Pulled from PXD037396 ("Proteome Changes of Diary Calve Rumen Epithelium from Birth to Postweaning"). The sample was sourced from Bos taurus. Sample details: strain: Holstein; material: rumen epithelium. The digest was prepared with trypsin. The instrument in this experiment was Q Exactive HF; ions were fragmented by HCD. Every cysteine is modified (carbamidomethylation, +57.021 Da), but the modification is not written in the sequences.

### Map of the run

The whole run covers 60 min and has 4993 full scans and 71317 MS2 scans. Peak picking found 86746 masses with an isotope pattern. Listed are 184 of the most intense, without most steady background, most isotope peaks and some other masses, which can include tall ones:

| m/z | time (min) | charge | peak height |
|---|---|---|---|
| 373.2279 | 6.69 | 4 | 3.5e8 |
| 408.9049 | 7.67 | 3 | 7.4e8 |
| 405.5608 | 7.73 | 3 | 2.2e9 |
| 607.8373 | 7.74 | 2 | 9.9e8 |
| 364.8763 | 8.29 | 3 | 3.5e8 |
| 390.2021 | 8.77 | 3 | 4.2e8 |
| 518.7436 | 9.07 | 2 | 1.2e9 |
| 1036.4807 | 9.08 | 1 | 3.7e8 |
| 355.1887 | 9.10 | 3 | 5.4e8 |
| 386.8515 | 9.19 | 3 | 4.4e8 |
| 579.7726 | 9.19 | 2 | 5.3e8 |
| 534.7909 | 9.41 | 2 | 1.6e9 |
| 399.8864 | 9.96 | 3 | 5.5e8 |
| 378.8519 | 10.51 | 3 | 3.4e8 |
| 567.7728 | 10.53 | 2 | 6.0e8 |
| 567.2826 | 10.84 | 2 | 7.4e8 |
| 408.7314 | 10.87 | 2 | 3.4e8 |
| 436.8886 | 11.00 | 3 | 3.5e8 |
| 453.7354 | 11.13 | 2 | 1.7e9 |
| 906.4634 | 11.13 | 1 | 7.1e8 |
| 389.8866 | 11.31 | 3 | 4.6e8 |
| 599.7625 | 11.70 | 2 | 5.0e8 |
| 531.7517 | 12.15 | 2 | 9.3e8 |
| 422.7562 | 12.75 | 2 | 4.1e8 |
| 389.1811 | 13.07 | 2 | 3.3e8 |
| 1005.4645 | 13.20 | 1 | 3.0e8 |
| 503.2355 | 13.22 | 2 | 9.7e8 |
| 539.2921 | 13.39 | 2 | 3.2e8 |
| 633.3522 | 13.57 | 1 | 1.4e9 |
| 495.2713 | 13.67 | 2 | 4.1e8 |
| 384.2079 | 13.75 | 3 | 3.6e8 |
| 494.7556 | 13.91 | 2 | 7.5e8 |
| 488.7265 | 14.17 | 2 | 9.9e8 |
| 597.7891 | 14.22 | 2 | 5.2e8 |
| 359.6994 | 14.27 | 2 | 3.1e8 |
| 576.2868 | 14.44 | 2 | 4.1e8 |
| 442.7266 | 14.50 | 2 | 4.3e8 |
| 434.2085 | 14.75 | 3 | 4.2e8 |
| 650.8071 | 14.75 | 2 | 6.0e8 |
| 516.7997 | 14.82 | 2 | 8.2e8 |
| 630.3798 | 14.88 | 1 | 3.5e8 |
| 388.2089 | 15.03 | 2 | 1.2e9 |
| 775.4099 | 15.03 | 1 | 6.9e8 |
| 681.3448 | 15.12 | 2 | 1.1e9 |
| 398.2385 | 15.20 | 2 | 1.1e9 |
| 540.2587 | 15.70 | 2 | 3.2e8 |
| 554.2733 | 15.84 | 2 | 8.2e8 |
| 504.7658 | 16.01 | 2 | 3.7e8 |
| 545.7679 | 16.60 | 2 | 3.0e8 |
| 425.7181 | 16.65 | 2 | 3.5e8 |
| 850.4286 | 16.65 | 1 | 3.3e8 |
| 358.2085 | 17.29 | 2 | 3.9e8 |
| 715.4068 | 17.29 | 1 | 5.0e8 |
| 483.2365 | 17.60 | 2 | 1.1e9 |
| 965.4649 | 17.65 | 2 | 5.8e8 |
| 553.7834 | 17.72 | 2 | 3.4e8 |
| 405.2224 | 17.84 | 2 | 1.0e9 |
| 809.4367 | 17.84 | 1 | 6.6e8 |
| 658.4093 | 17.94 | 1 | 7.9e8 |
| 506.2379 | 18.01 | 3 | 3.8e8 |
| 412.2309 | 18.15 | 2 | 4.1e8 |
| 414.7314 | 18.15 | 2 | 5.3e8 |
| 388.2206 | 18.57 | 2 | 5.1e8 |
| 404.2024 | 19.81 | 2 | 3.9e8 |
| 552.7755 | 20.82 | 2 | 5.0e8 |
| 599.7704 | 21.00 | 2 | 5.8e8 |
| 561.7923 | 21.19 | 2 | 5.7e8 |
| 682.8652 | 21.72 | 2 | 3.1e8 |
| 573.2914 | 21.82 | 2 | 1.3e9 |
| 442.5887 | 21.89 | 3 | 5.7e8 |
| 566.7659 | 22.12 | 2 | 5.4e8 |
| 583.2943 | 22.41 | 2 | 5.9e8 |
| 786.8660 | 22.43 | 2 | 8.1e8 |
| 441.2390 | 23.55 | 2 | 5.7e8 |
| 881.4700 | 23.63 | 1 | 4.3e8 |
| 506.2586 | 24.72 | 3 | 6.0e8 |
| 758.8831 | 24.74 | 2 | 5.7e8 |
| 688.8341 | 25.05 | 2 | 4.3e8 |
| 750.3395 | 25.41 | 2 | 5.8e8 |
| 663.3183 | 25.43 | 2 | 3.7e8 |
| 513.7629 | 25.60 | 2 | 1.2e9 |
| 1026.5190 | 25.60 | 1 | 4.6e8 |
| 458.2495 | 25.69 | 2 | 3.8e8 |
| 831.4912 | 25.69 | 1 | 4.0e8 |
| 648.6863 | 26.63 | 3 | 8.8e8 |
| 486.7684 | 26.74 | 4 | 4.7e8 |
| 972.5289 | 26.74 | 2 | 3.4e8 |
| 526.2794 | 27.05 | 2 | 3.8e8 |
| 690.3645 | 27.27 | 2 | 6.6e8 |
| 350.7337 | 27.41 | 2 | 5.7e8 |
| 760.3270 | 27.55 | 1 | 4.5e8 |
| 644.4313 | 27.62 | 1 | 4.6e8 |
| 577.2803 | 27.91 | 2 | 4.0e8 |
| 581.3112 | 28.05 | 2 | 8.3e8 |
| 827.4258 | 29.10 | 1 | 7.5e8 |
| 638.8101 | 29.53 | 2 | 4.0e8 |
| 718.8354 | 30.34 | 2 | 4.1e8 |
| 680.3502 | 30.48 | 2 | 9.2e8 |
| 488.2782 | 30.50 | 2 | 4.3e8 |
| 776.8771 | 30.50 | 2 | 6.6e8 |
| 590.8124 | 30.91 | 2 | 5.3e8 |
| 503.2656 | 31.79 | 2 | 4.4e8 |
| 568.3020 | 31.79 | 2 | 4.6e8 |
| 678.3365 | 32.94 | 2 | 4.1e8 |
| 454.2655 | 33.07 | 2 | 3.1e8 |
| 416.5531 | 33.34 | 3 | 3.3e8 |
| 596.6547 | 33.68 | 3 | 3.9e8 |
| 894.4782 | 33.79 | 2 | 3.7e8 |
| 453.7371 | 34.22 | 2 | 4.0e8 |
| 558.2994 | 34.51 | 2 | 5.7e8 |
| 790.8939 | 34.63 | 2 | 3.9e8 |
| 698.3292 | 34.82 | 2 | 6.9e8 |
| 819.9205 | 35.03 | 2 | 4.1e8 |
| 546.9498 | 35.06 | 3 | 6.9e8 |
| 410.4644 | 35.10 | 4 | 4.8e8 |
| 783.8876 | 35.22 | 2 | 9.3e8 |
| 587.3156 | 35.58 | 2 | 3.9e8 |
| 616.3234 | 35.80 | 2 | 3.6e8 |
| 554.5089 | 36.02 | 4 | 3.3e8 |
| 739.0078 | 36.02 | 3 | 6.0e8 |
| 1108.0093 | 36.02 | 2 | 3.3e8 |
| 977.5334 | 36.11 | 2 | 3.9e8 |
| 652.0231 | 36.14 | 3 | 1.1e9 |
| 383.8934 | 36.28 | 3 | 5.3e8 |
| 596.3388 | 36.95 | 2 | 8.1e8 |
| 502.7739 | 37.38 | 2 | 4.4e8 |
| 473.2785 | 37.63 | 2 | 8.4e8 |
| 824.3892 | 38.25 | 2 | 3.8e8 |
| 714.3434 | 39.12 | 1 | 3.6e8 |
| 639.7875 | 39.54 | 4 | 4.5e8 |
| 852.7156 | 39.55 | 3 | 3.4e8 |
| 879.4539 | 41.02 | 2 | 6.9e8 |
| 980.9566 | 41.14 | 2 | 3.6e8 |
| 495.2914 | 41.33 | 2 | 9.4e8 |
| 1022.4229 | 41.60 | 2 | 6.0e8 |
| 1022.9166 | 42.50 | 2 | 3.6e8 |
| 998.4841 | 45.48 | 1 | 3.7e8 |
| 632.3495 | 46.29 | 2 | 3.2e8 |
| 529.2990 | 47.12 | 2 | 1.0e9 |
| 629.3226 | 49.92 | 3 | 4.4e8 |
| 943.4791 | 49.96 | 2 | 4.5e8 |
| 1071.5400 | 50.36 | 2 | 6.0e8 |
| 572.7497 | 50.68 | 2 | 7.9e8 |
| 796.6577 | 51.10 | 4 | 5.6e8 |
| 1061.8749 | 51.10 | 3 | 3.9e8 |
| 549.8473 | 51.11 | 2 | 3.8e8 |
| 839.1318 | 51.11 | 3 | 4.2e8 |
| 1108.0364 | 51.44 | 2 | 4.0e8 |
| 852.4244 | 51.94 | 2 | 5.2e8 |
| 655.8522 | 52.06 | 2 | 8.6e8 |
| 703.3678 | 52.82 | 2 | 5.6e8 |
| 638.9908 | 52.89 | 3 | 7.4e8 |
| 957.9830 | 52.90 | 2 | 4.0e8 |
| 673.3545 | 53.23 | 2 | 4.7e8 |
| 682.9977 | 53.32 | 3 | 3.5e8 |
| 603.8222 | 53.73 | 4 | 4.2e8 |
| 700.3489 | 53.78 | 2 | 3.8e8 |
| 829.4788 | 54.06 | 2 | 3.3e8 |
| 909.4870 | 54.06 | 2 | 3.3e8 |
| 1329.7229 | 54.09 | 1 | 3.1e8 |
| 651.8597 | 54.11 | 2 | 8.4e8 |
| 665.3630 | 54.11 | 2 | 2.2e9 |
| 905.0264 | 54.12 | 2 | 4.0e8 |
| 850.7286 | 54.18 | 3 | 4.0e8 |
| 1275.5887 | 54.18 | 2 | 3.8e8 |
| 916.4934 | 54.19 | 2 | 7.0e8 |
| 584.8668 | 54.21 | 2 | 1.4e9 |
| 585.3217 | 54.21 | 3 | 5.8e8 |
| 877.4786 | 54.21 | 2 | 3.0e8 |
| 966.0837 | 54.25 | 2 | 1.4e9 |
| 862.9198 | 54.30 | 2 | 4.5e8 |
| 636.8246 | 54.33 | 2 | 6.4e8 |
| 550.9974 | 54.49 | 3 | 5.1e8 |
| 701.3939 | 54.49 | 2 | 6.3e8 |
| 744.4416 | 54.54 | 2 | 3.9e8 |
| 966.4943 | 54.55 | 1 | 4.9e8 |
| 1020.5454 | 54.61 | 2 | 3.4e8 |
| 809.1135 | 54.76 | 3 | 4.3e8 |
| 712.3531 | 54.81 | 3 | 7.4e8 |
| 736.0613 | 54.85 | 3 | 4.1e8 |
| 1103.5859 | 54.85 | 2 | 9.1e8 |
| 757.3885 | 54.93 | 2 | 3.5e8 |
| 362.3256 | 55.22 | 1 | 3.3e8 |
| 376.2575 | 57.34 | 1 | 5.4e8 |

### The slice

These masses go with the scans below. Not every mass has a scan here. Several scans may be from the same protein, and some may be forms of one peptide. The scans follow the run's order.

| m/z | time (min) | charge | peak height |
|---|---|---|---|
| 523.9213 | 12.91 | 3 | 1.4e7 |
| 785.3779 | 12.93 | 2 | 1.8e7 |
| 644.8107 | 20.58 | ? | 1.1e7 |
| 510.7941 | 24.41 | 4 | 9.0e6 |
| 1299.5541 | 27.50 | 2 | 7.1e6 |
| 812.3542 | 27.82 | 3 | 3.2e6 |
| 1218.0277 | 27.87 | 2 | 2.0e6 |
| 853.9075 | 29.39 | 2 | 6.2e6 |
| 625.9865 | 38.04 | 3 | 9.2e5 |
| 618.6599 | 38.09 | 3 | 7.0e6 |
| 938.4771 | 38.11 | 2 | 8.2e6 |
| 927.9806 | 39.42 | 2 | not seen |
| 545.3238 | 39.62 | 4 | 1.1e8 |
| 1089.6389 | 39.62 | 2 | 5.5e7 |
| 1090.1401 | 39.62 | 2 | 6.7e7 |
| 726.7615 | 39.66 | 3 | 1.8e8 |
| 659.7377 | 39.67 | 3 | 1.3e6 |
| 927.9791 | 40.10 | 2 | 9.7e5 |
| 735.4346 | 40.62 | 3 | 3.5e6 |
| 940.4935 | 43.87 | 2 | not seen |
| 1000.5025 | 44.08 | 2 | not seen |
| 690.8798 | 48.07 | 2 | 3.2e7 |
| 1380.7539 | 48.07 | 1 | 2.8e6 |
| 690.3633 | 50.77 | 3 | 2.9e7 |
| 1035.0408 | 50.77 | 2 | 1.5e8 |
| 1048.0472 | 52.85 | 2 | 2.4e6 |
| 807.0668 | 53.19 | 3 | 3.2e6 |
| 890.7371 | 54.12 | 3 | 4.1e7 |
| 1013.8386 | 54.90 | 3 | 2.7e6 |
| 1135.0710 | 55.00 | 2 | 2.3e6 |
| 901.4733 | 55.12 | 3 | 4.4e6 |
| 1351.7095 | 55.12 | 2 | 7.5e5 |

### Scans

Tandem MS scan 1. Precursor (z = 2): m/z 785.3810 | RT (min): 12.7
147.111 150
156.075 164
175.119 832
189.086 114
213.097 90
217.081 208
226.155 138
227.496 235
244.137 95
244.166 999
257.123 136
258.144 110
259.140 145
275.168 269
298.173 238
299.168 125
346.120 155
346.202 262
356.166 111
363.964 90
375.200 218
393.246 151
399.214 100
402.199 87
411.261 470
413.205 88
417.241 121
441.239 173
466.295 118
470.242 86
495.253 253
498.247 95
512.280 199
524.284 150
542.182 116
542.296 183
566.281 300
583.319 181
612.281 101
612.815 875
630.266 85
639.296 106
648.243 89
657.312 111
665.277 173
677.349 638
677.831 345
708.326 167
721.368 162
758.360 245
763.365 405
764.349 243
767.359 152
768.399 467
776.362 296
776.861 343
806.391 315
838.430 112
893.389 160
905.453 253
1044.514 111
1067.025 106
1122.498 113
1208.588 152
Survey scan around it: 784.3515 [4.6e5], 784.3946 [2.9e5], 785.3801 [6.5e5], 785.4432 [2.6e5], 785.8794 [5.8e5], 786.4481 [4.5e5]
Peaks accounted for: 175.119 -> y1; 189.086 -> a2; 217.081 -> b2; 259.140 -> y2-NH3; 346.120 -> b3; 612.281 -> b10++; 612.815 -> y10++; 648.243 -> b5-NH3; 665.277 -> b5; 677.349 -> y6; 764.349 -> b6; 776.362 -> prec-H2O++; 776.861 -> prec-NH3++; 806.391 -> y7; 893.389 -> b7; 905.453 -> y8; 1044.514 -> y9-NH3; 1122.498 -> b9
Plausible peptides:
1) SEEYRVETQTATR | 0.99

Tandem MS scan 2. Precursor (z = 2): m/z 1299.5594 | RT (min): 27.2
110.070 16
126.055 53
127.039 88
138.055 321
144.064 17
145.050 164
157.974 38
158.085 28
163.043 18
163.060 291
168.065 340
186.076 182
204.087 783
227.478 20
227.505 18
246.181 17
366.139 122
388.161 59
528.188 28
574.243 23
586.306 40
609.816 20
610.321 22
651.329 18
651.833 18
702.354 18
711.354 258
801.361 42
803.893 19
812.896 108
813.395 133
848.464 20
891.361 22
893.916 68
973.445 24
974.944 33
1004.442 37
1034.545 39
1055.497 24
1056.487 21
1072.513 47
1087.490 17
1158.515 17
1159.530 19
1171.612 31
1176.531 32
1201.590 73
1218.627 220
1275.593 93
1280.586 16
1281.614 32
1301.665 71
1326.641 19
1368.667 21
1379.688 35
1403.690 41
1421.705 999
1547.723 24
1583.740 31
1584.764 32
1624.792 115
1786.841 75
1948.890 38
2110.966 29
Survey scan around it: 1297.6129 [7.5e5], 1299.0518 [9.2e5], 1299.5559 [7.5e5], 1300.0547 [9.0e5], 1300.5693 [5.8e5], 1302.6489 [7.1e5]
Peaks accounted for: 110.070 -> H immonium; 138.055 -> HexNAc fragment oxonium; 144.064 -> HexNAc fragment oxonium; 168.065 -> HexNAc-2H2O oxonium; 186.076 -> HexNAc-H2O oxonium; 204.087 -> HexNAc oxonium; 246.181 -> y2; 366.139 -> HexHexNAc oxonium; 388.161 -> b3; 528.188 -> Hex2HexNAc oxonium; 574.243 -> b4; 609.816 -> Y0++; 610.321 -> Y0++ 13C; 711.354 -> Y1++; 801.361 -> b6; 812.896 -> Y2++; 813.395 -> Y2++ 13C; 893.916 -> Y3++; 973.445 -> b8; 974.944 -> Y4++; 1055.497 -> b9-NH3; 1072.513 -> b9; 1218.627 -> Y0; 1421.705 -> Y1; 1624.792 -> Y2; 1786.841 -> Y3; 1948.890 -> Y4; 2110.966 -> Y5
Plausible peptides:
1) SYHWN[+1378.4757]ITAVK with an M+1 precursor | 0.90

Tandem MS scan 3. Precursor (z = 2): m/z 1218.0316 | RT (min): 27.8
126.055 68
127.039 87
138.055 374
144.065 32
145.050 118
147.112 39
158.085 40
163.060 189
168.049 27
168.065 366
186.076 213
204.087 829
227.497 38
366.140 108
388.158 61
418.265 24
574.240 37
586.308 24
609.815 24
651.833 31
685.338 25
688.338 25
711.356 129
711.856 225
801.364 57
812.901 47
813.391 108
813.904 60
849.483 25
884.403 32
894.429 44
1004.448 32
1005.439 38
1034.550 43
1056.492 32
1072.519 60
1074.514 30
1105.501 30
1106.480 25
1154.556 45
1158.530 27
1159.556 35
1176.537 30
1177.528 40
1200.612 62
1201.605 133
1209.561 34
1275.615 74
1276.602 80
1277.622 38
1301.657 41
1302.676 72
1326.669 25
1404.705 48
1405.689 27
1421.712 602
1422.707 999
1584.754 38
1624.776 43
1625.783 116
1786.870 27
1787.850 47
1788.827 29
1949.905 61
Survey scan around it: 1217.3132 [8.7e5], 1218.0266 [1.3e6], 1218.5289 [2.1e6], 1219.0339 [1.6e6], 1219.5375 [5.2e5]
Peaks accounted for: 138.055 -> HexNAc fragment oxonium; 144.065 -> HexNAc fragment oxonium; 147.112 -> y1; 168.065 -> HexNAc-2H2O oxonium; 186.076 -> HexNAc-H2O oxonium; 204.087 -> HexNAc oxonium; 366.140 -> HexHexNAc oxonium; 388.158 -> b3; 418.265 -> y4; 574.240 -> b4; 609.815 -> Y0++; 711.356 -> Y1++; 801.364 -> b6; 812.901 -> Y2++; 884.403 -> b7-H2O; 1072.519 -> b9; 1421.712 -> Y1; 1422.707 -> Y1 13C; 1624.776 -> Y2
Plausible peptides:
1) SYHWN[+1216.4229]ITAVK | 0.90

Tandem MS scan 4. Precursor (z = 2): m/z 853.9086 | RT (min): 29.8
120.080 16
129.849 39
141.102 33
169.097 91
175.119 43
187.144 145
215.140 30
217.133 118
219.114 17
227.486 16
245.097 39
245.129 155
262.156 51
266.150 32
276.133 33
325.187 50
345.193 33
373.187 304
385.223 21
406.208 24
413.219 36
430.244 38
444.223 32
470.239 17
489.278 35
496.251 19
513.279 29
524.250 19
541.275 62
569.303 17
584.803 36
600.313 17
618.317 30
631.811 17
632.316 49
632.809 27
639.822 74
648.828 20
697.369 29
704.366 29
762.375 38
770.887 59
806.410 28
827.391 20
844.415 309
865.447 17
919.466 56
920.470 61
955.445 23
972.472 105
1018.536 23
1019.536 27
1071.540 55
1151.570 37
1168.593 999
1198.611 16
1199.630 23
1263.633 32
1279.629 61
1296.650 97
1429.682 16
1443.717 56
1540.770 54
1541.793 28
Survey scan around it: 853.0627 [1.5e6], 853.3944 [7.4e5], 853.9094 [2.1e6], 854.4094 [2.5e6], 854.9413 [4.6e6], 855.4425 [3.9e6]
Peaks accounted for: 187.144 -> a2; 215.140 -> b2; 406.208 -> y3; 631.811 -> y11++; 704.366 -> y6; 919.466 -> y8; 920.470 -> y8 13C; 1018.536 -> y9; 1019.536 -> y9 13C
Plausible peptides:
1) TIDDPM[+15.9949]VSQGLQCVK | 0.90

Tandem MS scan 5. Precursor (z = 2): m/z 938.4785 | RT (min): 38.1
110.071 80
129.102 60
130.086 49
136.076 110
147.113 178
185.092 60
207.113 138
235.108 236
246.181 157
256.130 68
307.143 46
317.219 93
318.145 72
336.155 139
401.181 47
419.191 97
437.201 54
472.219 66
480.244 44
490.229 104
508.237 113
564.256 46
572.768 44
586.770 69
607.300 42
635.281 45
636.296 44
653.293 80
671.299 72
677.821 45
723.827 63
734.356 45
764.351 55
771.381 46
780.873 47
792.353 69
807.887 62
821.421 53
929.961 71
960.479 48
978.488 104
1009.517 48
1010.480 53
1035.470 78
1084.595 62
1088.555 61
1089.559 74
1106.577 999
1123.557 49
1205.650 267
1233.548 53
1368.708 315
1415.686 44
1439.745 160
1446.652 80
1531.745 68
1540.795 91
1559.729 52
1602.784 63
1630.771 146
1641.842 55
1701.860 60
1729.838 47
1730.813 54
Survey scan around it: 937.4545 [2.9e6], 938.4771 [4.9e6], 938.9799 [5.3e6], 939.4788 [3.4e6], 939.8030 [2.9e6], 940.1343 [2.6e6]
Peaks accounted for: 129.102 -> y1-H2O; 130.086 -> y1-NH3; 136.076 -> Y immonium; 147.113 -> y1; 185.092 -> int. PS; 207.113 -> a2; 235.108 -> b2; 246.181 -> y2; 317.219 -> y3; 318.145 -> b3-H2O; 336.155 -> b3; 419.191 -> b4-H2O; 437.201 -> b4; 480.244 -> a5; 490.229 -> b5-H2O; 508.237 -> b5; 653.293 -> b6-H2O; 671.299 -> b6; 821.421 -> y15++; 929.961 -> prec-NH3++; 1009.517 -> y9; 1088.555 -> y10-H2O; 1089.559 -> y10-NH3; 1106.577 -> y10; 1205.650 -> y11; 1233.548 -> b11; 1368.708 -> y12; 1439.745 -> y13; 1446.652 -> b13; 1531.745 -> a14; 1540.795 -> y14; 1559.729 -> b14; 1602.784 -> a15; 1630.771 -> b15; 1641.842 -> y15; 1729.838 -> b16
Plausible peptides:
1) YATTAYVPSEQVNLAVK plus a sodium ion in place of a proton (+21.982 Da), site not determined | 0.90

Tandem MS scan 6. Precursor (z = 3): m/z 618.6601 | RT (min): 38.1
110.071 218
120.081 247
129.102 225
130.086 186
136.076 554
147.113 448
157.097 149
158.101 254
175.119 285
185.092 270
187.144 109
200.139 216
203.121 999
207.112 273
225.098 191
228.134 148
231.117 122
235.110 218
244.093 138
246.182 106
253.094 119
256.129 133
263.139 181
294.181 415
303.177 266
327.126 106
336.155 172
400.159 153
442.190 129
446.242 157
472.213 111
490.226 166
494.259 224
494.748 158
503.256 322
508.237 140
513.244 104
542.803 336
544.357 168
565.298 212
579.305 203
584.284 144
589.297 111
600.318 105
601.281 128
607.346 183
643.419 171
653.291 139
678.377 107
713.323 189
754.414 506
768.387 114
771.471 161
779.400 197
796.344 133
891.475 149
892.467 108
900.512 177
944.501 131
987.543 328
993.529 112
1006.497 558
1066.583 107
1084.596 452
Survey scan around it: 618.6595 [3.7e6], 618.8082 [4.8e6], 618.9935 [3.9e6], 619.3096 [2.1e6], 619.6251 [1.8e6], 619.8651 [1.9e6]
Relative to scan 5, this peptide measures about 21.98 Da lighter. Recurring here: scan 5's b2, b3, b5, y1 and y2. Moved by the same mass: that scan's y9 to 987.543, y10 to 1084.596.
Peaks accounted for: 129.102 -> y1-H2O; 130.086 -> y1-NH3; 136.076 -> Y immonium; 147.113 -> y1; 207.112 -> a2; 235.110 -> b2; 246.182 -> y2; 336.155 -> b3; 442.190 -> int. PSEQ; 490.226 -> b5-H2O; 508.237 -> b5; 542.803 -> y10++; 643.419 -> y6; 653.291 -> b6-H2O; 771.471 -> y7; 900.512 -> y8; 987.543 -> y9; 1066.583 -> y10-H2O; 1084.596 -> y10
Plausible peptides:
1) YATTAYVPSEQVNLAVK | 0.99

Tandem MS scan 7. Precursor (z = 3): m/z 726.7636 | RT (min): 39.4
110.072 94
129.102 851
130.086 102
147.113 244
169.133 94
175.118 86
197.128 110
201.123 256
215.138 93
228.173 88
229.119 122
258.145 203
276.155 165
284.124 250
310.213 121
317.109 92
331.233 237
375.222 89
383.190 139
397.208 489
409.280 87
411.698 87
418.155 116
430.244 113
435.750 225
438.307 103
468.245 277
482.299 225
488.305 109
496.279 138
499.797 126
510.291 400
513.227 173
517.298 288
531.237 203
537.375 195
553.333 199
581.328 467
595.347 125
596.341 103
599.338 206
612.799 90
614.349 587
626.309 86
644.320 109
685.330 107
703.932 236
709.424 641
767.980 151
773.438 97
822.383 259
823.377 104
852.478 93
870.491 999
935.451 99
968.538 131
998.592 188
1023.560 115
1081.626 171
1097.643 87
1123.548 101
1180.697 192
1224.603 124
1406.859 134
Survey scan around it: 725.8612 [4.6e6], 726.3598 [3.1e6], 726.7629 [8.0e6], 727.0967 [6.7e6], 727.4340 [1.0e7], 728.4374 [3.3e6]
Peaks accounted for: 129.102 -> y1-H2O; 130.086 -> y1-NH3; 147.113 -> y1; 258.145 -> y2-H2O; 276.155 -> y2; 284.124 -> int. PEG; 310.213 -> int. PVL; 317.109 -> b4; 375.222 -> y3; 383.190 -> int. PEGV; 409.280 -> int. PVLV; 418.155 -> b5; 435.750 -> y8++; 438.307 -> int. IKPV; 488.305 -> y4; 499.797 -> y9++; 513.227 -> b6-H2O; 531.237 -> b6; 537.375 -> int. PVLVK; 595.347 -> int. PEGVLV; 626.309 -> b7-H2O; 644.320 -> b7; 703.932 -> y13++; 767.980 -> y14++; 773.438 -> y7; 852.478 -> y8-H2O; 870.491 -> y8; 968.538 -> b10; 998.592 -> y9; 1081.626 -> b11; 1097.643 -> y10; 1180.697 -> b12; 1406.859 -> y13
Plausible peptides:
1) GGSDTLIKPVLVKPEGVLVEK | 0.99

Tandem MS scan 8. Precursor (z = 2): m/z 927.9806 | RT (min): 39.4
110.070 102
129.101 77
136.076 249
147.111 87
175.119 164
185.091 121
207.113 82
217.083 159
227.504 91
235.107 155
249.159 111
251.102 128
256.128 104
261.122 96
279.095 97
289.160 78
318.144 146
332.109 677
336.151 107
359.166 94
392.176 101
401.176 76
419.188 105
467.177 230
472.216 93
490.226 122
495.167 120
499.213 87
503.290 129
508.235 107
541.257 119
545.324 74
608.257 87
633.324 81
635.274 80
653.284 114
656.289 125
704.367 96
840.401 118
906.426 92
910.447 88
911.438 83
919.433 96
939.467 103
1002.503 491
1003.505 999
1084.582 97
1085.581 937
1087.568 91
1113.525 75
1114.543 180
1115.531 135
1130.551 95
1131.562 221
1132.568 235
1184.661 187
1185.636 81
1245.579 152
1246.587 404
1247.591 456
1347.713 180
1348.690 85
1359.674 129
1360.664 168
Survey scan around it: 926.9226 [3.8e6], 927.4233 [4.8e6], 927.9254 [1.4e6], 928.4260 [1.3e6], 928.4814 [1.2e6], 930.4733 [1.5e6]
Relative to scan 6, this peptide measures about 0.99 Da heavier. Recurring here: that scan's b2, b3, b5 and y1. Shifted by that mass: scan 6's y10 to 1085.581.
Peaks accounted for: 129.101 -> y1-H2O; 136.076 -> Y immonium; 147.111 -> y1; 207.113 -> a2; 235.107 -> b2; 318.144 -> b3-H2O; 336.151 -> b3; 419.188 -> b4-H2O; 490.226 -> b5-H2O; 508.235 -> b5; 541.257 -> int. PSEQV; 545.324 -> y5; 653.284 -> b6-H2O; 656.289 -> int. PSEQVN[+0.9840]; 1085.581 -> y10; 1184.661 -> y11; 1347.713 -> y12
Plausible peptides:
1) YATTAYVPSEQVN[+0.9840]LAVK | 0.80

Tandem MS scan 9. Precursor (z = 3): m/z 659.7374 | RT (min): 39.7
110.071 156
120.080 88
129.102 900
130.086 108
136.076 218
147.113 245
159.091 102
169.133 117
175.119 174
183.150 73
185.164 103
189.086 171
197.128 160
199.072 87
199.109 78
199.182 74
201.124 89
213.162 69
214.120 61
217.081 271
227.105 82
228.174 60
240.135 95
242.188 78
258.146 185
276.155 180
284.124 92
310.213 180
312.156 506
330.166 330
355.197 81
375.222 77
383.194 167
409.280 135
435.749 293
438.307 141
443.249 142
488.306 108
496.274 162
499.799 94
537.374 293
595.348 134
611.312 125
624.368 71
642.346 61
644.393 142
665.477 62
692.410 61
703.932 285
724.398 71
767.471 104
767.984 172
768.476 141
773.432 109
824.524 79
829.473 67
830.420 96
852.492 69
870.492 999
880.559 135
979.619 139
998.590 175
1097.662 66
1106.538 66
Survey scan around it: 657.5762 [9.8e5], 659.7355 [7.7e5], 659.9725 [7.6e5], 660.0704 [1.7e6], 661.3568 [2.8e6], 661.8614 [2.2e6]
Against scan 7, this peptide measures about 201.08 Da lighter. The two peak together, so the shorter may have broken off the longer in the ion source. The peaks in common include scan 7's y7, y8, y8++, y9, y9++, y10, y13++ and y14++. Shifted by that mass: that scan's b5 to 217.081 (b2 here), b6 to 330.166 (b3 here), b7 to 443.249 (b4 here), b10 to 767.471 (b7 here), b11 to 880.559 (b8 here).
Peaks accounted for: 129.102 -> y1-H2O; 130.086 -> y1-NH3; 147.113 -> y1; 169.133 -> int. PV-CO; 185.164 -> int. VL-CO; 189.086 -> a2; 197.128 -> int. PV; 199.072 -> b2-H2O; 213.162 -> int. VL; 217.081 -> b2; 242.188 -> int. IK; 258.146 -> y2-H2O; 276.155 -> y2; 284.124 -> int. PEG; 310.213 -> int. PVL; 312.156 -> b3-H2O; 330.166 -> b3; 355.197 -> int. KPE; 375.222 -> y3; 383.194 -> int. PEGV; 409.280 -> int. PVLV; 435.749 -> y8++; 438.307 -> int. IKPV; 443.249 -> b4; 488.306 -> y4; 496.274 -> int. PEGVL; 499.799 -> y9++; 537.374 -> int. PVLVK; 595.348 -> int. PEGVLV; 644.393 -> y6; 703.932 -> y13++; 767.471 -> b7; 767.984 -> y14++; 773.432 -> y7; 824.524 -> y15++; 852.492 -> y8-H2O; 870.492 -> y8; 880.559 -> b8; 979.619 -> b9; 998.590 -> y9; 1097.662 -> y10
Plausible peptides:
1) DTLIKPVLVKPEGVLVEK | 0.99

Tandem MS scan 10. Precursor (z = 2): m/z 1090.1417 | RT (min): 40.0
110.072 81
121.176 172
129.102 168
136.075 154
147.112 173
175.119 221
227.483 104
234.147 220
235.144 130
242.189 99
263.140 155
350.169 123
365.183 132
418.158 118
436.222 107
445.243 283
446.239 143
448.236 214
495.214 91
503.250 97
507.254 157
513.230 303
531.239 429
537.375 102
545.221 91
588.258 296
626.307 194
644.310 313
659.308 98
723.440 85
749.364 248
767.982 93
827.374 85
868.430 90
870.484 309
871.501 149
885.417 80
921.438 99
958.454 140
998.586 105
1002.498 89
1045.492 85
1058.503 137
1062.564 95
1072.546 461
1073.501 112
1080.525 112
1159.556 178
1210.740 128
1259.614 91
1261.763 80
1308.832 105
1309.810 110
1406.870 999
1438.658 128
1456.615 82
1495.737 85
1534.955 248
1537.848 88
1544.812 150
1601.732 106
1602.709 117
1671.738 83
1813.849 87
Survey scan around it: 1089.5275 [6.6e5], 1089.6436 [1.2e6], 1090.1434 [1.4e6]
Peaks accounted for: 129.102 -> y1-H2O; 147.112 -> y1; 418.158 -> b5; 513.230 -> b6-H2O; 531.239 -> b6; 537.375 -> int. PVLVK; 626.307 -> b7-H2O; 767.982 -> y14++; 870.484 -> y8; 998.586 -> y9; 1210.740 -> y11; 1309.810 -> y12; 1406.870 -> y13; 1534.955 -> y14
Plausible peptides:
1) GGSDTLIKPVLVKPEGVLVEK with an M+1 precursor | 0.90

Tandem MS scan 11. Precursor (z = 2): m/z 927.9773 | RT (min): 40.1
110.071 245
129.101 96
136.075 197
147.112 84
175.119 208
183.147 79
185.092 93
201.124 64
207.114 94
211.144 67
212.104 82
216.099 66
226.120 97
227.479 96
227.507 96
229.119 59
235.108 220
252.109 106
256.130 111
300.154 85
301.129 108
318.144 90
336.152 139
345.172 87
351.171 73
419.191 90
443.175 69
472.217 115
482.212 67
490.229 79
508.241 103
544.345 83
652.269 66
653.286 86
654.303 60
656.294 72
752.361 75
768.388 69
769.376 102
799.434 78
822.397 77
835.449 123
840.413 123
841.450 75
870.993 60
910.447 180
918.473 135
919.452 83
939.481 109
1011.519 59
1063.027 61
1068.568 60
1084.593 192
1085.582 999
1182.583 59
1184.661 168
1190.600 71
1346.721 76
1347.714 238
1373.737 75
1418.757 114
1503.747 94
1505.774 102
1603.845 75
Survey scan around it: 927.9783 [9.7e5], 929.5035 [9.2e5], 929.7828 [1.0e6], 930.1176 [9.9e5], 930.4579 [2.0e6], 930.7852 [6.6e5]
Relative to scan 6, the neutral mass is about 0.98 Da heavier. Shared peaks include that scan's b2, b3, b5 and y1. Shifted by that mass: that scan's y10 to 1085.582.
Peaks accounted for: 129.101 -> y1-H2O; 136.075 -> Y immonium; 147.112 -> y1; 185.092 -> int. PS; 201.124 -> int. Q[+0.9840]V-CO; 207.114 -> a2; 229.119 -> int. Q[+0.9840]V; 235.108 -> b2; 318.144 -> b3-H2O; 336.152 -> b3; 419.191 -> b4-H2O; 443.175 -> int. PSEQ[+0.9840]; 490.229 -> b5-H2O; 508.241 -> b5; 544.345 -> y5; 653.286 -> b6-H2O; 752.361 -> b7-H2O; 1085.582 -> y10; 1184.661 -> y11; 1347.714 -> y12; 1418.757 -> y13
Plausible peptides:
1) YATTAYVPSEQ[+0.9840]VNLAVK | 0.85
2) YATTAYVPSEQVN[+0.9840]LAVK | 0.10
The peaks do not settle the modification site.

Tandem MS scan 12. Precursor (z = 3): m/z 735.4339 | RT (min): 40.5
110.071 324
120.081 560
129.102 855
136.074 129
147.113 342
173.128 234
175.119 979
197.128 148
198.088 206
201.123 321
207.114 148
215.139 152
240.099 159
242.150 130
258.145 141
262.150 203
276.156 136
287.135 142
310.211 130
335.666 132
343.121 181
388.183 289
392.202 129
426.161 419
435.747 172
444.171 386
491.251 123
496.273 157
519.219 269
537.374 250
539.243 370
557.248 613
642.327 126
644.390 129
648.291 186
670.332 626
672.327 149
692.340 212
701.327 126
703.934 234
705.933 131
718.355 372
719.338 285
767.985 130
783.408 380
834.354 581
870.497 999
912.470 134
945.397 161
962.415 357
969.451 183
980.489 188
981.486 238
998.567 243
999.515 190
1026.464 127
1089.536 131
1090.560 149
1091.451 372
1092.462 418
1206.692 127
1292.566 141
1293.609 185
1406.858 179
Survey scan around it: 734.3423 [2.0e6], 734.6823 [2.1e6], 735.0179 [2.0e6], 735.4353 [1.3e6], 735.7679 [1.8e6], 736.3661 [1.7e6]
Against scan 7, this peptide measures about 26.01 Da heavier. Recurring here: that scan's y1, y2, y8, y8++, y13, y13++ and y14++. Shifted by that mass: scan 7's b4 to 343.121, b5 to 444.171, b6 to 557.248, b7 to 670.332, b12 to 1206.692.
Peaks accounted for: 129.102 -> y1-H2O; 147.113 -> y1; 258.145 -> y2-H2O; 276.156 -> y2; 310.211 -> int. PVL; 343.121 -> b4; 426.161 -> b5-H2O; 435.747 -> y8++; 444.171 -> b5; 496.273 -> int. PEGVL; 537.374 -> int. PVLVK; 539.243 -> b6-H2O; 557.248 -> b6; 644.390 -> y6; 670.332 -> b7; 703.934 -> y13++; 767.985 -> y14++; 870.497 -> y8; 1206.692 -> b12; 1406.858 -> y13
Plausible peptides:
1) [+26.0157]-GGSDTLIKPVLVKPEGVLVEK | 0.90

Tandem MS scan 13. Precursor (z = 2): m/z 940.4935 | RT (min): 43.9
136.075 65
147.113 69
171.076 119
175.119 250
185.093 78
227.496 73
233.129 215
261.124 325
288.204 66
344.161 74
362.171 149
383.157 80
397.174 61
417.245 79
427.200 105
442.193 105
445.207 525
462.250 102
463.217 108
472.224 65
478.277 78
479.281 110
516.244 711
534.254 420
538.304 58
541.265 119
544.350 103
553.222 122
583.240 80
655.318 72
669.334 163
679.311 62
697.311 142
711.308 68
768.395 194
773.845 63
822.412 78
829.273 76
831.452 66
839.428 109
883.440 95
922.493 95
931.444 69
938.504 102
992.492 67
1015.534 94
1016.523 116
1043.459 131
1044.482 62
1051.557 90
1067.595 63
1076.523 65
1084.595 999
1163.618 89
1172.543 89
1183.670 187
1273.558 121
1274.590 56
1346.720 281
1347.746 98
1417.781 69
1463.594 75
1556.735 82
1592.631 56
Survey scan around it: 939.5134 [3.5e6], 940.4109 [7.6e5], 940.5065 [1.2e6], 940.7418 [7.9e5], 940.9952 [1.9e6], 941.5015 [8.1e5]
Relative to scan 6, the neutral mass is about 26.01 Da heavier. Shared peaks include that scan's y1 and y10. Shifted by that mass: scan 6's b2 to 261.124, b3 to 362.171, b5 to 534.254.
Peaks accounted for: 136.075 -> Y immonium; 147.113 -> y1; 185.093 -> int. PS; 233.129 -> a2; 261.124 -> b2; 344.161 -> b3-H2O; 362.171 -> b3; 442.193 -> int. PSEQ; 445.207 -> b4-H2O; 463.217 -> b4; 516.244 -> b5-H2O; 534.254 -> b5; 541.265 -> int. PSEQV; 544.350 -> y5; 679.311 -> b6-H2O; 697.311 -> b6; 1084.595 -> y10; 1183.670 -> y11; 1346.720 -> y12; 1417.781 -> y13
Plausible peptides:
1) [+26.0157]-YATTAYVPSEQVNLAVK | 0.90

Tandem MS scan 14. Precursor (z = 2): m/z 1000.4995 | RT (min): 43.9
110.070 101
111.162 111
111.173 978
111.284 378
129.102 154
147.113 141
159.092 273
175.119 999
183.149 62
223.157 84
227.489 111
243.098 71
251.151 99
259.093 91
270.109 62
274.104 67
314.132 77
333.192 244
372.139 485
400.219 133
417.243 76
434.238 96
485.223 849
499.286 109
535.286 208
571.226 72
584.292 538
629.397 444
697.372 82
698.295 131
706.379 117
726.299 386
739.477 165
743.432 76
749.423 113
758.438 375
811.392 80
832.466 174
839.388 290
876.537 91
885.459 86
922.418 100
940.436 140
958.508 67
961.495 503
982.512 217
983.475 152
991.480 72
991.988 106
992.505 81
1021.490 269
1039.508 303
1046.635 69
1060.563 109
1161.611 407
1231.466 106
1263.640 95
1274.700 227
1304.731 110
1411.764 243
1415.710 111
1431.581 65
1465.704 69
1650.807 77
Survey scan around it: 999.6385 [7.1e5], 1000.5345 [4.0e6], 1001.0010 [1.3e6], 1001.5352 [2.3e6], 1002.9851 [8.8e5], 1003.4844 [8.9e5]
Peaks accounted for: 110.070 -> H immonium; 129.102 -> y1-H2O; 147.113 -> y1; 159.092 -> W immonium; 274.104 -> b3; 314.132 -> int. PDT; 333.192 -> y2; 434.238 -> y3; 535.286 -> y4; 571.226 -> b6-H2O; 697.372 -> y12-H2O++; 706.379 -> y12++; 726.299 -> b7; 749.423 -> y6; 811.392 -> a8; 839.388 -> b8; 922.418 -> b9-H2O; 940.436 -> b9; 961.495 -> y8; 991.988 -> prec-NH3++; 1021.490 -> b10-H2O; 1039.508 -> b10; 1060.563 -> y9; 1161.611 -> y10; 1274.700 -> y11; 1411.764 -> y12; 1465.704 -> b14
Plausible peptides:
1) SGEESVHITVPDTITTWK | 0.99

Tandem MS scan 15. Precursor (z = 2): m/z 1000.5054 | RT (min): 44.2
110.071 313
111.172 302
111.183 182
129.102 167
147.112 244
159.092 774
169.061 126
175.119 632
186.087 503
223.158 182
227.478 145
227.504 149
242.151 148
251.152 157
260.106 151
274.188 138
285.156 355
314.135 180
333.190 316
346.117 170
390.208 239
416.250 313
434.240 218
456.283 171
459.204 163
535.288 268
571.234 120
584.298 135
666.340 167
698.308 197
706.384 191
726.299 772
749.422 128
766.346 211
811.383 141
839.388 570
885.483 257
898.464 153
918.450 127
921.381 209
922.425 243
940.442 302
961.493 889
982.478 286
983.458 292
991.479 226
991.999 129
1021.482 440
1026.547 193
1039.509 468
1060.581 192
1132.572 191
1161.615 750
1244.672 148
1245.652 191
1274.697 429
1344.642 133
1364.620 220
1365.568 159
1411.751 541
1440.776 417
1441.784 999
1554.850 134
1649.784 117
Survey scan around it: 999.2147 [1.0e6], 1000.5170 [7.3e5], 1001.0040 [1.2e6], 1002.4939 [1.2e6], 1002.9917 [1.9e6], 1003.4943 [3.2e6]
Same precursor as scan 14 and at about the same time. Recurring here: that scan's y4, y6, y8, y9, y10, y11, y12 and y12++.
Peaks accounted for: 110.071 -> H immonium; 129.102 -> y1-H2O; 147.112 -> y1; 159.092 -> W immonium; 251.152 -> int. HI; 314.135 -> int. PDT; 333.190 -> y2; 434.240 -> y3; 535.288 -> y4; 571.234 -> b6-H2O; 698.308 -> a7; 706.384 -> y12++; 726.299 -> b7; 749.422 -> y6; 839.388 -> b8; 918.450 -> b17-H2O++; 922.425 -> b9-H2O; 940.442 -> b9; 961.493 -> y8; 991.479 -> prec-H2O++; 991.999 -> prec-NH3++; 1021.482 -> b10-H2O; 1039.509 -> b10; 1060.581 -> y9; 1161.615 -> y10; 1274.697 -> y11; 1411.751 -> y12; 1649.784 -> b16-H2O
Plausible peptides:
1) SGEESVHITVPDTITTWK | 0.99

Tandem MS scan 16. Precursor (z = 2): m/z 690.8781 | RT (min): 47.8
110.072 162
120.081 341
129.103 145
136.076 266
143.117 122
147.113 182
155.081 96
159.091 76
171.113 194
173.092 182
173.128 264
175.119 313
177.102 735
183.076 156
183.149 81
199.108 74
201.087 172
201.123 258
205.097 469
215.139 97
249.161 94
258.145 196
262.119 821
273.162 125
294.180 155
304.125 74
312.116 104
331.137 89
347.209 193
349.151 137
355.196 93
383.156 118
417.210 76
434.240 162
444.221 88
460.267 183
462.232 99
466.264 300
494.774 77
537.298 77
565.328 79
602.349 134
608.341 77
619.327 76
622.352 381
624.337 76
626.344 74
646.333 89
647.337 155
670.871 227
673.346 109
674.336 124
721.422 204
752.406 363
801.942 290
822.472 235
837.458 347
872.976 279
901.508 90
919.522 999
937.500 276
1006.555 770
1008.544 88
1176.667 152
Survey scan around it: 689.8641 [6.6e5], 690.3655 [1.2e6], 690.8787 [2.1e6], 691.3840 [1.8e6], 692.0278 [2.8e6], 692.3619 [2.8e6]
Peaks accounted for: 120.081 -> F immonium; 129.103 -> y1-H2O; 143.117 -> int. GL-CO; 147.113 -> y1; 155.081 -> int. TA-H2O; 171.113 -> int. GL; 173.092 -> int. TA; 173.128 -> int. LS-CO; 177.102 -> a2; 199.108 -> int. PT; 201.123 -> int. LS; 205.097 -> b2; 258.145 -> int. GLS; 262.119 -> b3; 294.180 -> y2; 347.209 -> y3-H2O; 355.196 -> int. GLSP; 434.240 -> a5; 444.221 -> b5-H2O; 460.267 -> y9++; 462.232 -> b5; 466.264 -> y4; 494.774 -> y10-H2O++; 565.328 -> y5; 622.352 -> y6; 721.422 -> y7; 822.472 -> y8; 901.508 -> y9-H2O; 919.522 -> y9; 1006.555 -> y10; 1176.667 -> y12
Plausible peptides:
1) GFGLSPTVGVTAFK | 0.99

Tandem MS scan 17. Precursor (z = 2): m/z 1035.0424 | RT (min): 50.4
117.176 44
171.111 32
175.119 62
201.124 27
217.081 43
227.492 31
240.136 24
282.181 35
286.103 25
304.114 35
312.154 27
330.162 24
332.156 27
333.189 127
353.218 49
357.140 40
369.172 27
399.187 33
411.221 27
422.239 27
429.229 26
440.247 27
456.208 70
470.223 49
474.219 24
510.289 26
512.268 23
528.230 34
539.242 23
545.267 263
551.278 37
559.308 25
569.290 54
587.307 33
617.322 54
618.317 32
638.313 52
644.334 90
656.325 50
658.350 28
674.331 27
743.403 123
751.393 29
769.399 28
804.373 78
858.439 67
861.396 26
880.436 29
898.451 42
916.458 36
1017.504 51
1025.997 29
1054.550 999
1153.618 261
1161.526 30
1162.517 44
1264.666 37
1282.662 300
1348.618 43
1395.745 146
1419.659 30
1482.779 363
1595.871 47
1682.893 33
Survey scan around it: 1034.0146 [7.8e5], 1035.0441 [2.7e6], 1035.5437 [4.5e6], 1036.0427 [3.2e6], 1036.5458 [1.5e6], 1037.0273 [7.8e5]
Peaks accounted for: 171.111 -> b2; 175.119 -> y1; 201.124 -> int. SI; 217.081 -> int. SE; 240.136 -> b3-H2O; 286.103 -> int. SES-H2O; 304.114 -> int. SES; 312.154 -> int. PVD; 333.189 -> y3; 399.187 -> int. VPDS; 411.221 -> int. VPVD; 456.208 -> b5-H2O; 474.219 -> b5; 510.289 -> int. PVDVV; 545.267 -> y5; 559.308 -> a6; 569.290 -> b6-H2O; 587.307 -> b6; 644.334 -> y6; 656.325 -> b7-H2O; 674.331 -> b7; 743.403 -> y7; 898.451 -> b9-H2O; 916.458 -> b9; 1054.550 -> y10; 1153.618 -> y11; 1282.662 -> y12; 1395.745 -> y13; 1482.779 -> y14; 1595.871 -> y15; 1682.893 -> y16
Plausible peptides:
1) VASESISLEVPVDVVPDSAR | 0.99

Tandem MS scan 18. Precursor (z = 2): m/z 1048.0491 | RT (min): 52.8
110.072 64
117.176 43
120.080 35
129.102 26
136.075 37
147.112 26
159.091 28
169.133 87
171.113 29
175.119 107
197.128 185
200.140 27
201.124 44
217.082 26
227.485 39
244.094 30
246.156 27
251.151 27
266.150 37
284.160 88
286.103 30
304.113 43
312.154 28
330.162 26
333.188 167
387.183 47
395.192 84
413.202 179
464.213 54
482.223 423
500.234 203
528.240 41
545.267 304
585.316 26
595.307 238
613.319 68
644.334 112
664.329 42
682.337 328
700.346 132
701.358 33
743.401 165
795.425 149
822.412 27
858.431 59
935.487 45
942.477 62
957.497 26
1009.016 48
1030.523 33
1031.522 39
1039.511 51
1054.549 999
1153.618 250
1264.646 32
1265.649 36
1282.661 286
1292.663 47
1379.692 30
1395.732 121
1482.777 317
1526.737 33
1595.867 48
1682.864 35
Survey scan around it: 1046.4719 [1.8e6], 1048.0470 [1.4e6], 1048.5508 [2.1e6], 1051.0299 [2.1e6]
Compared with scan 17, this peptide measures about 26.01 Da heavier. The peaks in common include that scan's y5, y6, y7, y10, y11, y12, y14 and y15. Shifted by that mass: that scan's b2 to 197.128, b5 to 500.234, b6 to 613.319, b7 to 700.346, b9 to 942.477.
Peaks accounted for: 169.133 -> a2; 175.119 -> y1; 197.128 -> b2; 201.124 -> int. SI; 217.082 -> int. SE; 246.156 -> y2; 266.150 -> b3-H2O; 284.160 -> b3; 286.103 -> int. SES-H2O; 304.113 -> int. SES; 312.154 -> int. PVD; 333.188 -> y3; 395.192 -> b4-H2O; 413.202 -> b4; 482.223 -> b5-H2O; 500.234 -> b5; 528.240 -> y5-NH3; 545.267 -> y5; 595.307 -> b6-H2O; 613.319 -> b6; 644.334 -> y6; 682.337 -> b7-H2O; 700.346 -> b7; 743.401 -> y7; 795.425 -> b8-H2O; 858.431 -> y8; 942.477 -> b9; 957.497 -> y9; 1054.549 -> y10; 1153.618 -> y11; 1264.646 -> y12-H2O; 1265.649 -> y12-H2O 13C; 1282.661 -> y12; 1482.777 -> y14; 1595.867 -> y15
Plausible peptides:
1) [+26.0157]-VASESISLEVPVDVVPDSAR | 0.90

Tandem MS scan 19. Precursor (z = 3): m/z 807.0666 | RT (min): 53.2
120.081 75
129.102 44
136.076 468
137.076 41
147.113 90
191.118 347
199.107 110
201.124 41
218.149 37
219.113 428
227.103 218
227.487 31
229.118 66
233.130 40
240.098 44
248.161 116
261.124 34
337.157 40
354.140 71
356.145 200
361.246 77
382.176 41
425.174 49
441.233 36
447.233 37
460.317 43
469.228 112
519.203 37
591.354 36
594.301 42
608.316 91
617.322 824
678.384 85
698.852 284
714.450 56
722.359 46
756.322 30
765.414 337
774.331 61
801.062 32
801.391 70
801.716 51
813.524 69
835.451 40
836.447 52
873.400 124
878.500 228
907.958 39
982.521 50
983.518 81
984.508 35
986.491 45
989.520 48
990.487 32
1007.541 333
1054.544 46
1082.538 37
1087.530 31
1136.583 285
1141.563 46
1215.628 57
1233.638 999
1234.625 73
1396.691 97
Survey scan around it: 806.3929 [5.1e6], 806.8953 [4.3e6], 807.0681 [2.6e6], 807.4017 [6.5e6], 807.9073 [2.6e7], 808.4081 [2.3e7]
Peaks accounted for: 120.081 -> F immonium; 129.102 -> y1-H2O; 136.076 -> Y immonium; 147.113 -> y1; 201.124 -> y2-NH3; 218.149 -> y2; 240.098 -> b2-NH3; 354.140 -> b3-NH3; 425.174 -> b4-NH3; 714.450 -> y7; 801.062 -> prec-H2O+++; 801.391 -> prec-NH3+++; 813.524 -> y8; 907.958 -> y18++
Plausible peptides:
1) QQNAYGGFSSTQDTVVALQALAK and a sodium ion in place of a proton (+21.982 Da), position not fixed by the fragments | 0.40

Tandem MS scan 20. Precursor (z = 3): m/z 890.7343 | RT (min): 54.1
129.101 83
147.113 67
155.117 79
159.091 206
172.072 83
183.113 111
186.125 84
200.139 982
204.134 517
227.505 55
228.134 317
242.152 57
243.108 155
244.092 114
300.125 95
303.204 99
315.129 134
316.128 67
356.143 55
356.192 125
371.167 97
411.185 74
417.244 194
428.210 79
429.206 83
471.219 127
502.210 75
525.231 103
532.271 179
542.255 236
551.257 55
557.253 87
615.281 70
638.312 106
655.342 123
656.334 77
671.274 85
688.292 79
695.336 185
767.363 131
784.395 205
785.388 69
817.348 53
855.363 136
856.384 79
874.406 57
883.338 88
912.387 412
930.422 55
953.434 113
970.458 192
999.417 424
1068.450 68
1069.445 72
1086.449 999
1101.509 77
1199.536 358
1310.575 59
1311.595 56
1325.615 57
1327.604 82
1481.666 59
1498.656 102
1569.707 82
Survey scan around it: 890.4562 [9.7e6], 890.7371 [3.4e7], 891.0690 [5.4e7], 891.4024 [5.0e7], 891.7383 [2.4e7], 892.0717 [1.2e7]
Peaks accounted for: 129.101 -> y1-H2O; 147.113 -> y1; 159.091 -> W immonium; 172.072 -> int. GN; 186.125 -> y2-H2O; 200.139 -> a2; 204.134 -> y2; 228.134 -> b2; 243.108 -> int. NQ; 244.092 -> int. QD; 303.204 -> y3; 315.129 -> int. QDA; 316.128 -> int. EW; 356.192 -> b3; 371.167 -> int. AGNQ; 417.244 -> y4; 471.219 -> b4; 525.231 -> b5-NH3; 532.271 -> y5; 542.255 -> b5; 638.312 -> b6-NH3; 655.342 -> b6; 695.336 -> y6; 767.363 -> b7-NH3; 855.363 -> y7; 912.387 -> y8; 953.434 -> b8-NH3; 970.458 -> b8; 999.417 -> y9; 1068.450 -> y10-H2O; 1069.445 -> y10-H2O 13C; 1086.449 -> y10; 1101.509 -> b9; 1199.536 -> y11; 1310.575 -> y12-NH3; 1327.604 -> y12; 1498.656 -> y14; 1569.707 -> y15
Plausible peptides:
1) NIQDALEWMAGNQLSSGCYDNVGK | 0.99

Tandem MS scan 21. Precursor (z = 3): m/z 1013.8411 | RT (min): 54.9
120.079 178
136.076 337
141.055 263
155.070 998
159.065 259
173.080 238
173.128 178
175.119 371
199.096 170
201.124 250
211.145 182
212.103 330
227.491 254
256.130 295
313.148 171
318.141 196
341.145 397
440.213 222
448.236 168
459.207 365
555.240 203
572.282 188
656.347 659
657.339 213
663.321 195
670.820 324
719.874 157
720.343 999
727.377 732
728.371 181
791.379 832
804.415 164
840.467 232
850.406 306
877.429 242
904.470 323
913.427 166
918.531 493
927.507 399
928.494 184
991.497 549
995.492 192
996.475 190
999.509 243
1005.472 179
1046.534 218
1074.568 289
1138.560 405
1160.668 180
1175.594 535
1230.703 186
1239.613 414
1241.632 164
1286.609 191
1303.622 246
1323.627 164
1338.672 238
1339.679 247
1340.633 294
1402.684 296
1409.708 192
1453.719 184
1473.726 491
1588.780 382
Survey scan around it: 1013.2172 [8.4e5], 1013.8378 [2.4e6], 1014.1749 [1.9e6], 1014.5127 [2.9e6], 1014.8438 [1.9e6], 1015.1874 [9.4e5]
Peaks accounted for: 120.079 -> F immonium; 136.076 -> Y immonium; 175.119 -> y1; 256.130 -> b3-H2O; 656.347 -> y6-CH4SO; 663.321 -> y5; 720.343 -> y6; 728.371 -> y13-H2O++; 791.379 -> y7; 840.467 -> y8-CH4SO; 877.429 -> b9; 904.470 -> y8; 991.497 -> y9; 1074.568 -> y10-CH4SO; 1138.560 -> y10; 1239.613 -> y11; 1323.627 -> b13-NH3; 1338.672 -> y12-CH4SO; 1339.679 -> y12-CH4SO 13C; 1340.633 -> b13; 1402.684 -> y12; 1409.708 -> y13-CH4SO; 1453.719 -> b14; 1473.726 -> y13
Plausible peptides:
1) SSVSSTTNLYTQALLAYTFSLAGNM[+15.9949]NIR | 0.90

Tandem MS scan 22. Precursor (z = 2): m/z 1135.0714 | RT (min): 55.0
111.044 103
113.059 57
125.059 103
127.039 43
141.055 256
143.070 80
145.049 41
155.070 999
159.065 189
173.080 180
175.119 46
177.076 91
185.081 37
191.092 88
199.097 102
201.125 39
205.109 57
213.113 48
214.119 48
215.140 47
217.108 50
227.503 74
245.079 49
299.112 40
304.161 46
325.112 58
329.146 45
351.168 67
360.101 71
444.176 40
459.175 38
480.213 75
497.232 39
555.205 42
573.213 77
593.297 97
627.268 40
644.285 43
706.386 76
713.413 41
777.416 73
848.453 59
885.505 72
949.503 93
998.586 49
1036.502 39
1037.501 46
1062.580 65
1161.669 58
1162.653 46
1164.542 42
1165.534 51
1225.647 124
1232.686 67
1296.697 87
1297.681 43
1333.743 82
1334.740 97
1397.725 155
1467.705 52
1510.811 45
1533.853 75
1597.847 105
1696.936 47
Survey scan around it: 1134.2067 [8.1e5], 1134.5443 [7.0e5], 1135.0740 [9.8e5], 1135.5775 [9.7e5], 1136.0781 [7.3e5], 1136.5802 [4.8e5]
Peaks accounted for: 214.119 -> b3; 329.146 -> b4; 351.168 -> y3; 360.101 -> int. DDE; 444.176 -> b5; 459.175 -> int. VDDE; 480.213 -> y4; 555.205 -> b6-H2O; 573.213 -> b6; 593.297 -> y5; 706.386 -> y6; 777.416 -> y7; 848.453 -> y8; 885.505 -> y9-CH4SO; 949.503 -> y9; 998.586 -> y10-CH4SO; 1062.580 -> y10; 1225.647 -> y11; 1232.686 -> y12-CH4SO; 1296.697 -> y12; 1333.743 -> y13-CH4SO; 1334.740 -> y13-CH4SO 13C; 1397.725 -> y13; 1510.811 -> y14; 1533.853 -> y15-CH4SO; 1597.847 -> y15; 1696.936 -> y16
Plausible peptides:
1) GGVDDEVSLTAYITAALLEM[+15.9949]GK | 0.99

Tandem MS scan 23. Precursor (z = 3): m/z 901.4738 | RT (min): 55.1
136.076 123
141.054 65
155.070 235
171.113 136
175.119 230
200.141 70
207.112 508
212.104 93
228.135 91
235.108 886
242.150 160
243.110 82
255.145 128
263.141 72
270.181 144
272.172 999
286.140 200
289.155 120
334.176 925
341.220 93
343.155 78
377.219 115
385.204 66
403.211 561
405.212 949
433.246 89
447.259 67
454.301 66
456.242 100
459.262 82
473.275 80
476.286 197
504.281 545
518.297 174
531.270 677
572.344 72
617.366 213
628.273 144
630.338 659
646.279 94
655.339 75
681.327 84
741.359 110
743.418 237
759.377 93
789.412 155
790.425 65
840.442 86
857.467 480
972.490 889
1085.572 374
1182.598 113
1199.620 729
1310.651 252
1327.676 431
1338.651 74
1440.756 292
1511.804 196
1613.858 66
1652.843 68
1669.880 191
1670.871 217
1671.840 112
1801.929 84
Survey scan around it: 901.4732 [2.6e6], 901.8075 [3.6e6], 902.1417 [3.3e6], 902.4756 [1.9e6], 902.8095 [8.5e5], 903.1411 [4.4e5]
Peaks accounted for: 136.076 -> Y immonium; 171.113 -> int. VA; 175.119 -> y1; 200.141 -> int. NL-CO; 207.112 -> a2; 228.135 -> int. NL; 235.108 -> b2; 242.150 -> int. LQ; 243.110 -> int. QN; 255.145 -> y2-NH3; 263.141 -> int. YV; 270.181 -> int. VAV; 272.172 -> y2; 286.140 -> int. LGD; 334.176 -> b3; 341.220 -> int. LVQ; 377.219 -> a4; 385.204 -> int. VLGD; 403.211 -> y3; 405.212 -> b4; 433.246 -> int. YVAV; 456.242 -> int. LDNL; 476.286 -> a5; 504.281 -> b5; 531.270 -> y4; 617.366 -> b6; 630.338 -> y5; 655.339 -> y11-H2O++; 743.418 -> y6; 789.412 -> b8; 840.442 -> y7-NH3; 857.467 -> y7; 972.490 -> y8; 1085.572 -> y9; 1182.598 -> y10-NH3; 1199.620 -> y10; 1310.651 -> y11-NH3; 1327.676 -> y11; 1440.756 -> y12; 1511.804 -> y13; 1652.843 -> y15-NH3; 1669.880 -> y15; 1670.871 -> y15 13C
Plausible peptides:
1) AYVAVLGDIMGTALQNLDNLVQMPR | 0.99

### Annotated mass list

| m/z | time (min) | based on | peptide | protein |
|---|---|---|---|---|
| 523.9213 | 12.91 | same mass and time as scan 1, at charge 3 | SEEYRVETQTATR | A2ML1 |
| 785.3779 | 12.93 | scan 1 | SEEYRVETQTATR | A2ML1 |
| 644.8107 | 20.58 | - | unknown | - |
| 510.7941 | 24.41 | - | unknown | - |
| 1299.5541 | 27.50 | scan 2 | SYHWN[+1378.4757]ITAVK with an M+1 precursor | A2ML1 |
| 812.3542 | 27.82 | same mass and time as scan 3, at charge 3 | SYHWN[+1216.4229]ITAVK | A2ML1 |
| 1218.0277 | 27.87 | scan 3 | SYHWN[+1216.4229]ITAVK | A2ML1 |
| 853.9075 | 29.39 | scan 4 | TIDDPM[+15.9949]VSQGLQCVK | A2ML1 |
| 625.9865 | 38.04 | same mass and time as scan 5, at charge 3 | YATTAYVPSEQVNLAVK with a sodium ion in place of a proton (+21.982 Da) (unlocalised) | A2ML1 |
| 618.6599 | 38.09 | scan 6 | YATTAYVPSEQVNLAVK | A2ML1 |
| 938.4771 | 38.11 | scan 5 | YATTAYVPSEQVNLAVK and a sodium ion in place of a proton (+21.982 Da), position not fixed by the fragments | A2ML1 |
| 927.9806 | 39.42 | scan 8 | YATTAYVPSEQVN[+0.9840]LAVK (uncertain) | A2ML1, if the peptide is right |
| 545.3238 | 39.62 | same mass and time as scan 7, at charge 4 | GGSDTLIKPVLVKPEGVLVEK | A2ML1 |
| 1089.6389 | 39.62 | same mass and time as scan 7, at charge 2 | GGSDTLIKPVLVKPEGVLVEK | A2ML1 |
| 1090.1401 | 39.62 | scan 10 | GGSDTLIKPVLVKPEGVLVEK with an M+1 precursor | A2ML1 |
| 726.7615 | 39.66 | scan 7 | GGSDTLIKPVLVKPEGVLVEK | A2ML1 |
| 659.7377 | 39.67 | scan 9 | DTLIKPVLVKPEGVLVEK | A2ML1 |
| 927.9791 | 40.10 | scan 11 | YATTAYVPSEQ[+0.9840]VNLAVK (site uncertain) | A2ML1 |
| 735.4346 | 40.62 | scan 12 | [+26.0157]-GGSDTLIKPVLVKPEGVLVEK | A2ML1 |
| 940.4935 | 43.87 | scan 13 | [+26.0157]-YATTAYVPSEQVNLAVK | A2ML1 |
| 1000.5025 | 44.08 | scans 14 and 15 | SGEESVHITVPDTITTWK | A2ML1 |
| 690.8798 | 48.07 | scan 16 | GFGLSPTVGVTAFK | A2ML1 |
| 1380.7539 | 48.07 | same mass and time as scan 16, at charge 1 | GFGLSPTVGVTAFK | A2ML1 |
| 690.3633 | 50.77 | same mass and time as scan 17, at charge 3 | VASESISLEVPVDVVPDSAR | A2ML1 |
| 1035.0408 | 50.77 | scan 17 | VASESISLEVPVDVVPDSAR | A2ML1 |
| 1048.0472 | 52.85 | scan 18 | [+26.0157]-VASESISLEVPVDVVPDSAR | A2ML1 |
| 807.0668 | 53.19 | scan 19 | QQNAYGGFSSTQDTVVALQALAK and a sodium ion in place of a proton (+21.982 Da), position not fixed by the fragments (only a guess) | A2ML1, if the peptide is right |
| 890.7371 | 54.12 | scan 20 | NIQDALEWMAGNQLSSGCYDNVGK | A2ML1 |
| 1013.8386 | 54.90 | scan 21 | SSVSSTTNLYTQALLAYTFSLAGNM[+15.9949]NIR | A2ML1 |
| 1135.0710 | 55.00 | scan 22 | GGVDDEVSLTAYITAALLEM[+15.9949]GK | A2ML1 |
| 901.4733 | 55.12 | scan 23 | AYVAVLGDIMGTALQNLDNLVQMPR | A2ML1 |
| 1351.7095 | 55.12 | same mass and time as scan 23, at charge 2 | AYVAVLGDIMGTALQNLDNLVQMPR | A2ML1 |

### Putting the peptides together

- Scans 1, 2, 3, 4, 5, 6, 7, 9, 10, 11, 12, 13, 14, 15, 16, 17, 18, 20, 21, 22 and 23: 13 peptides of Alpha-2-macroglobulin like 1 (A2ML1, F1MB32). These scans cover residues 751-768, 779-792, 833-845, 857-866, 896-916, 928-972, 1062-1085, 1093-1157 and 1255-1271 of its 1458 residues. Scans 8 and 19 may belong here too.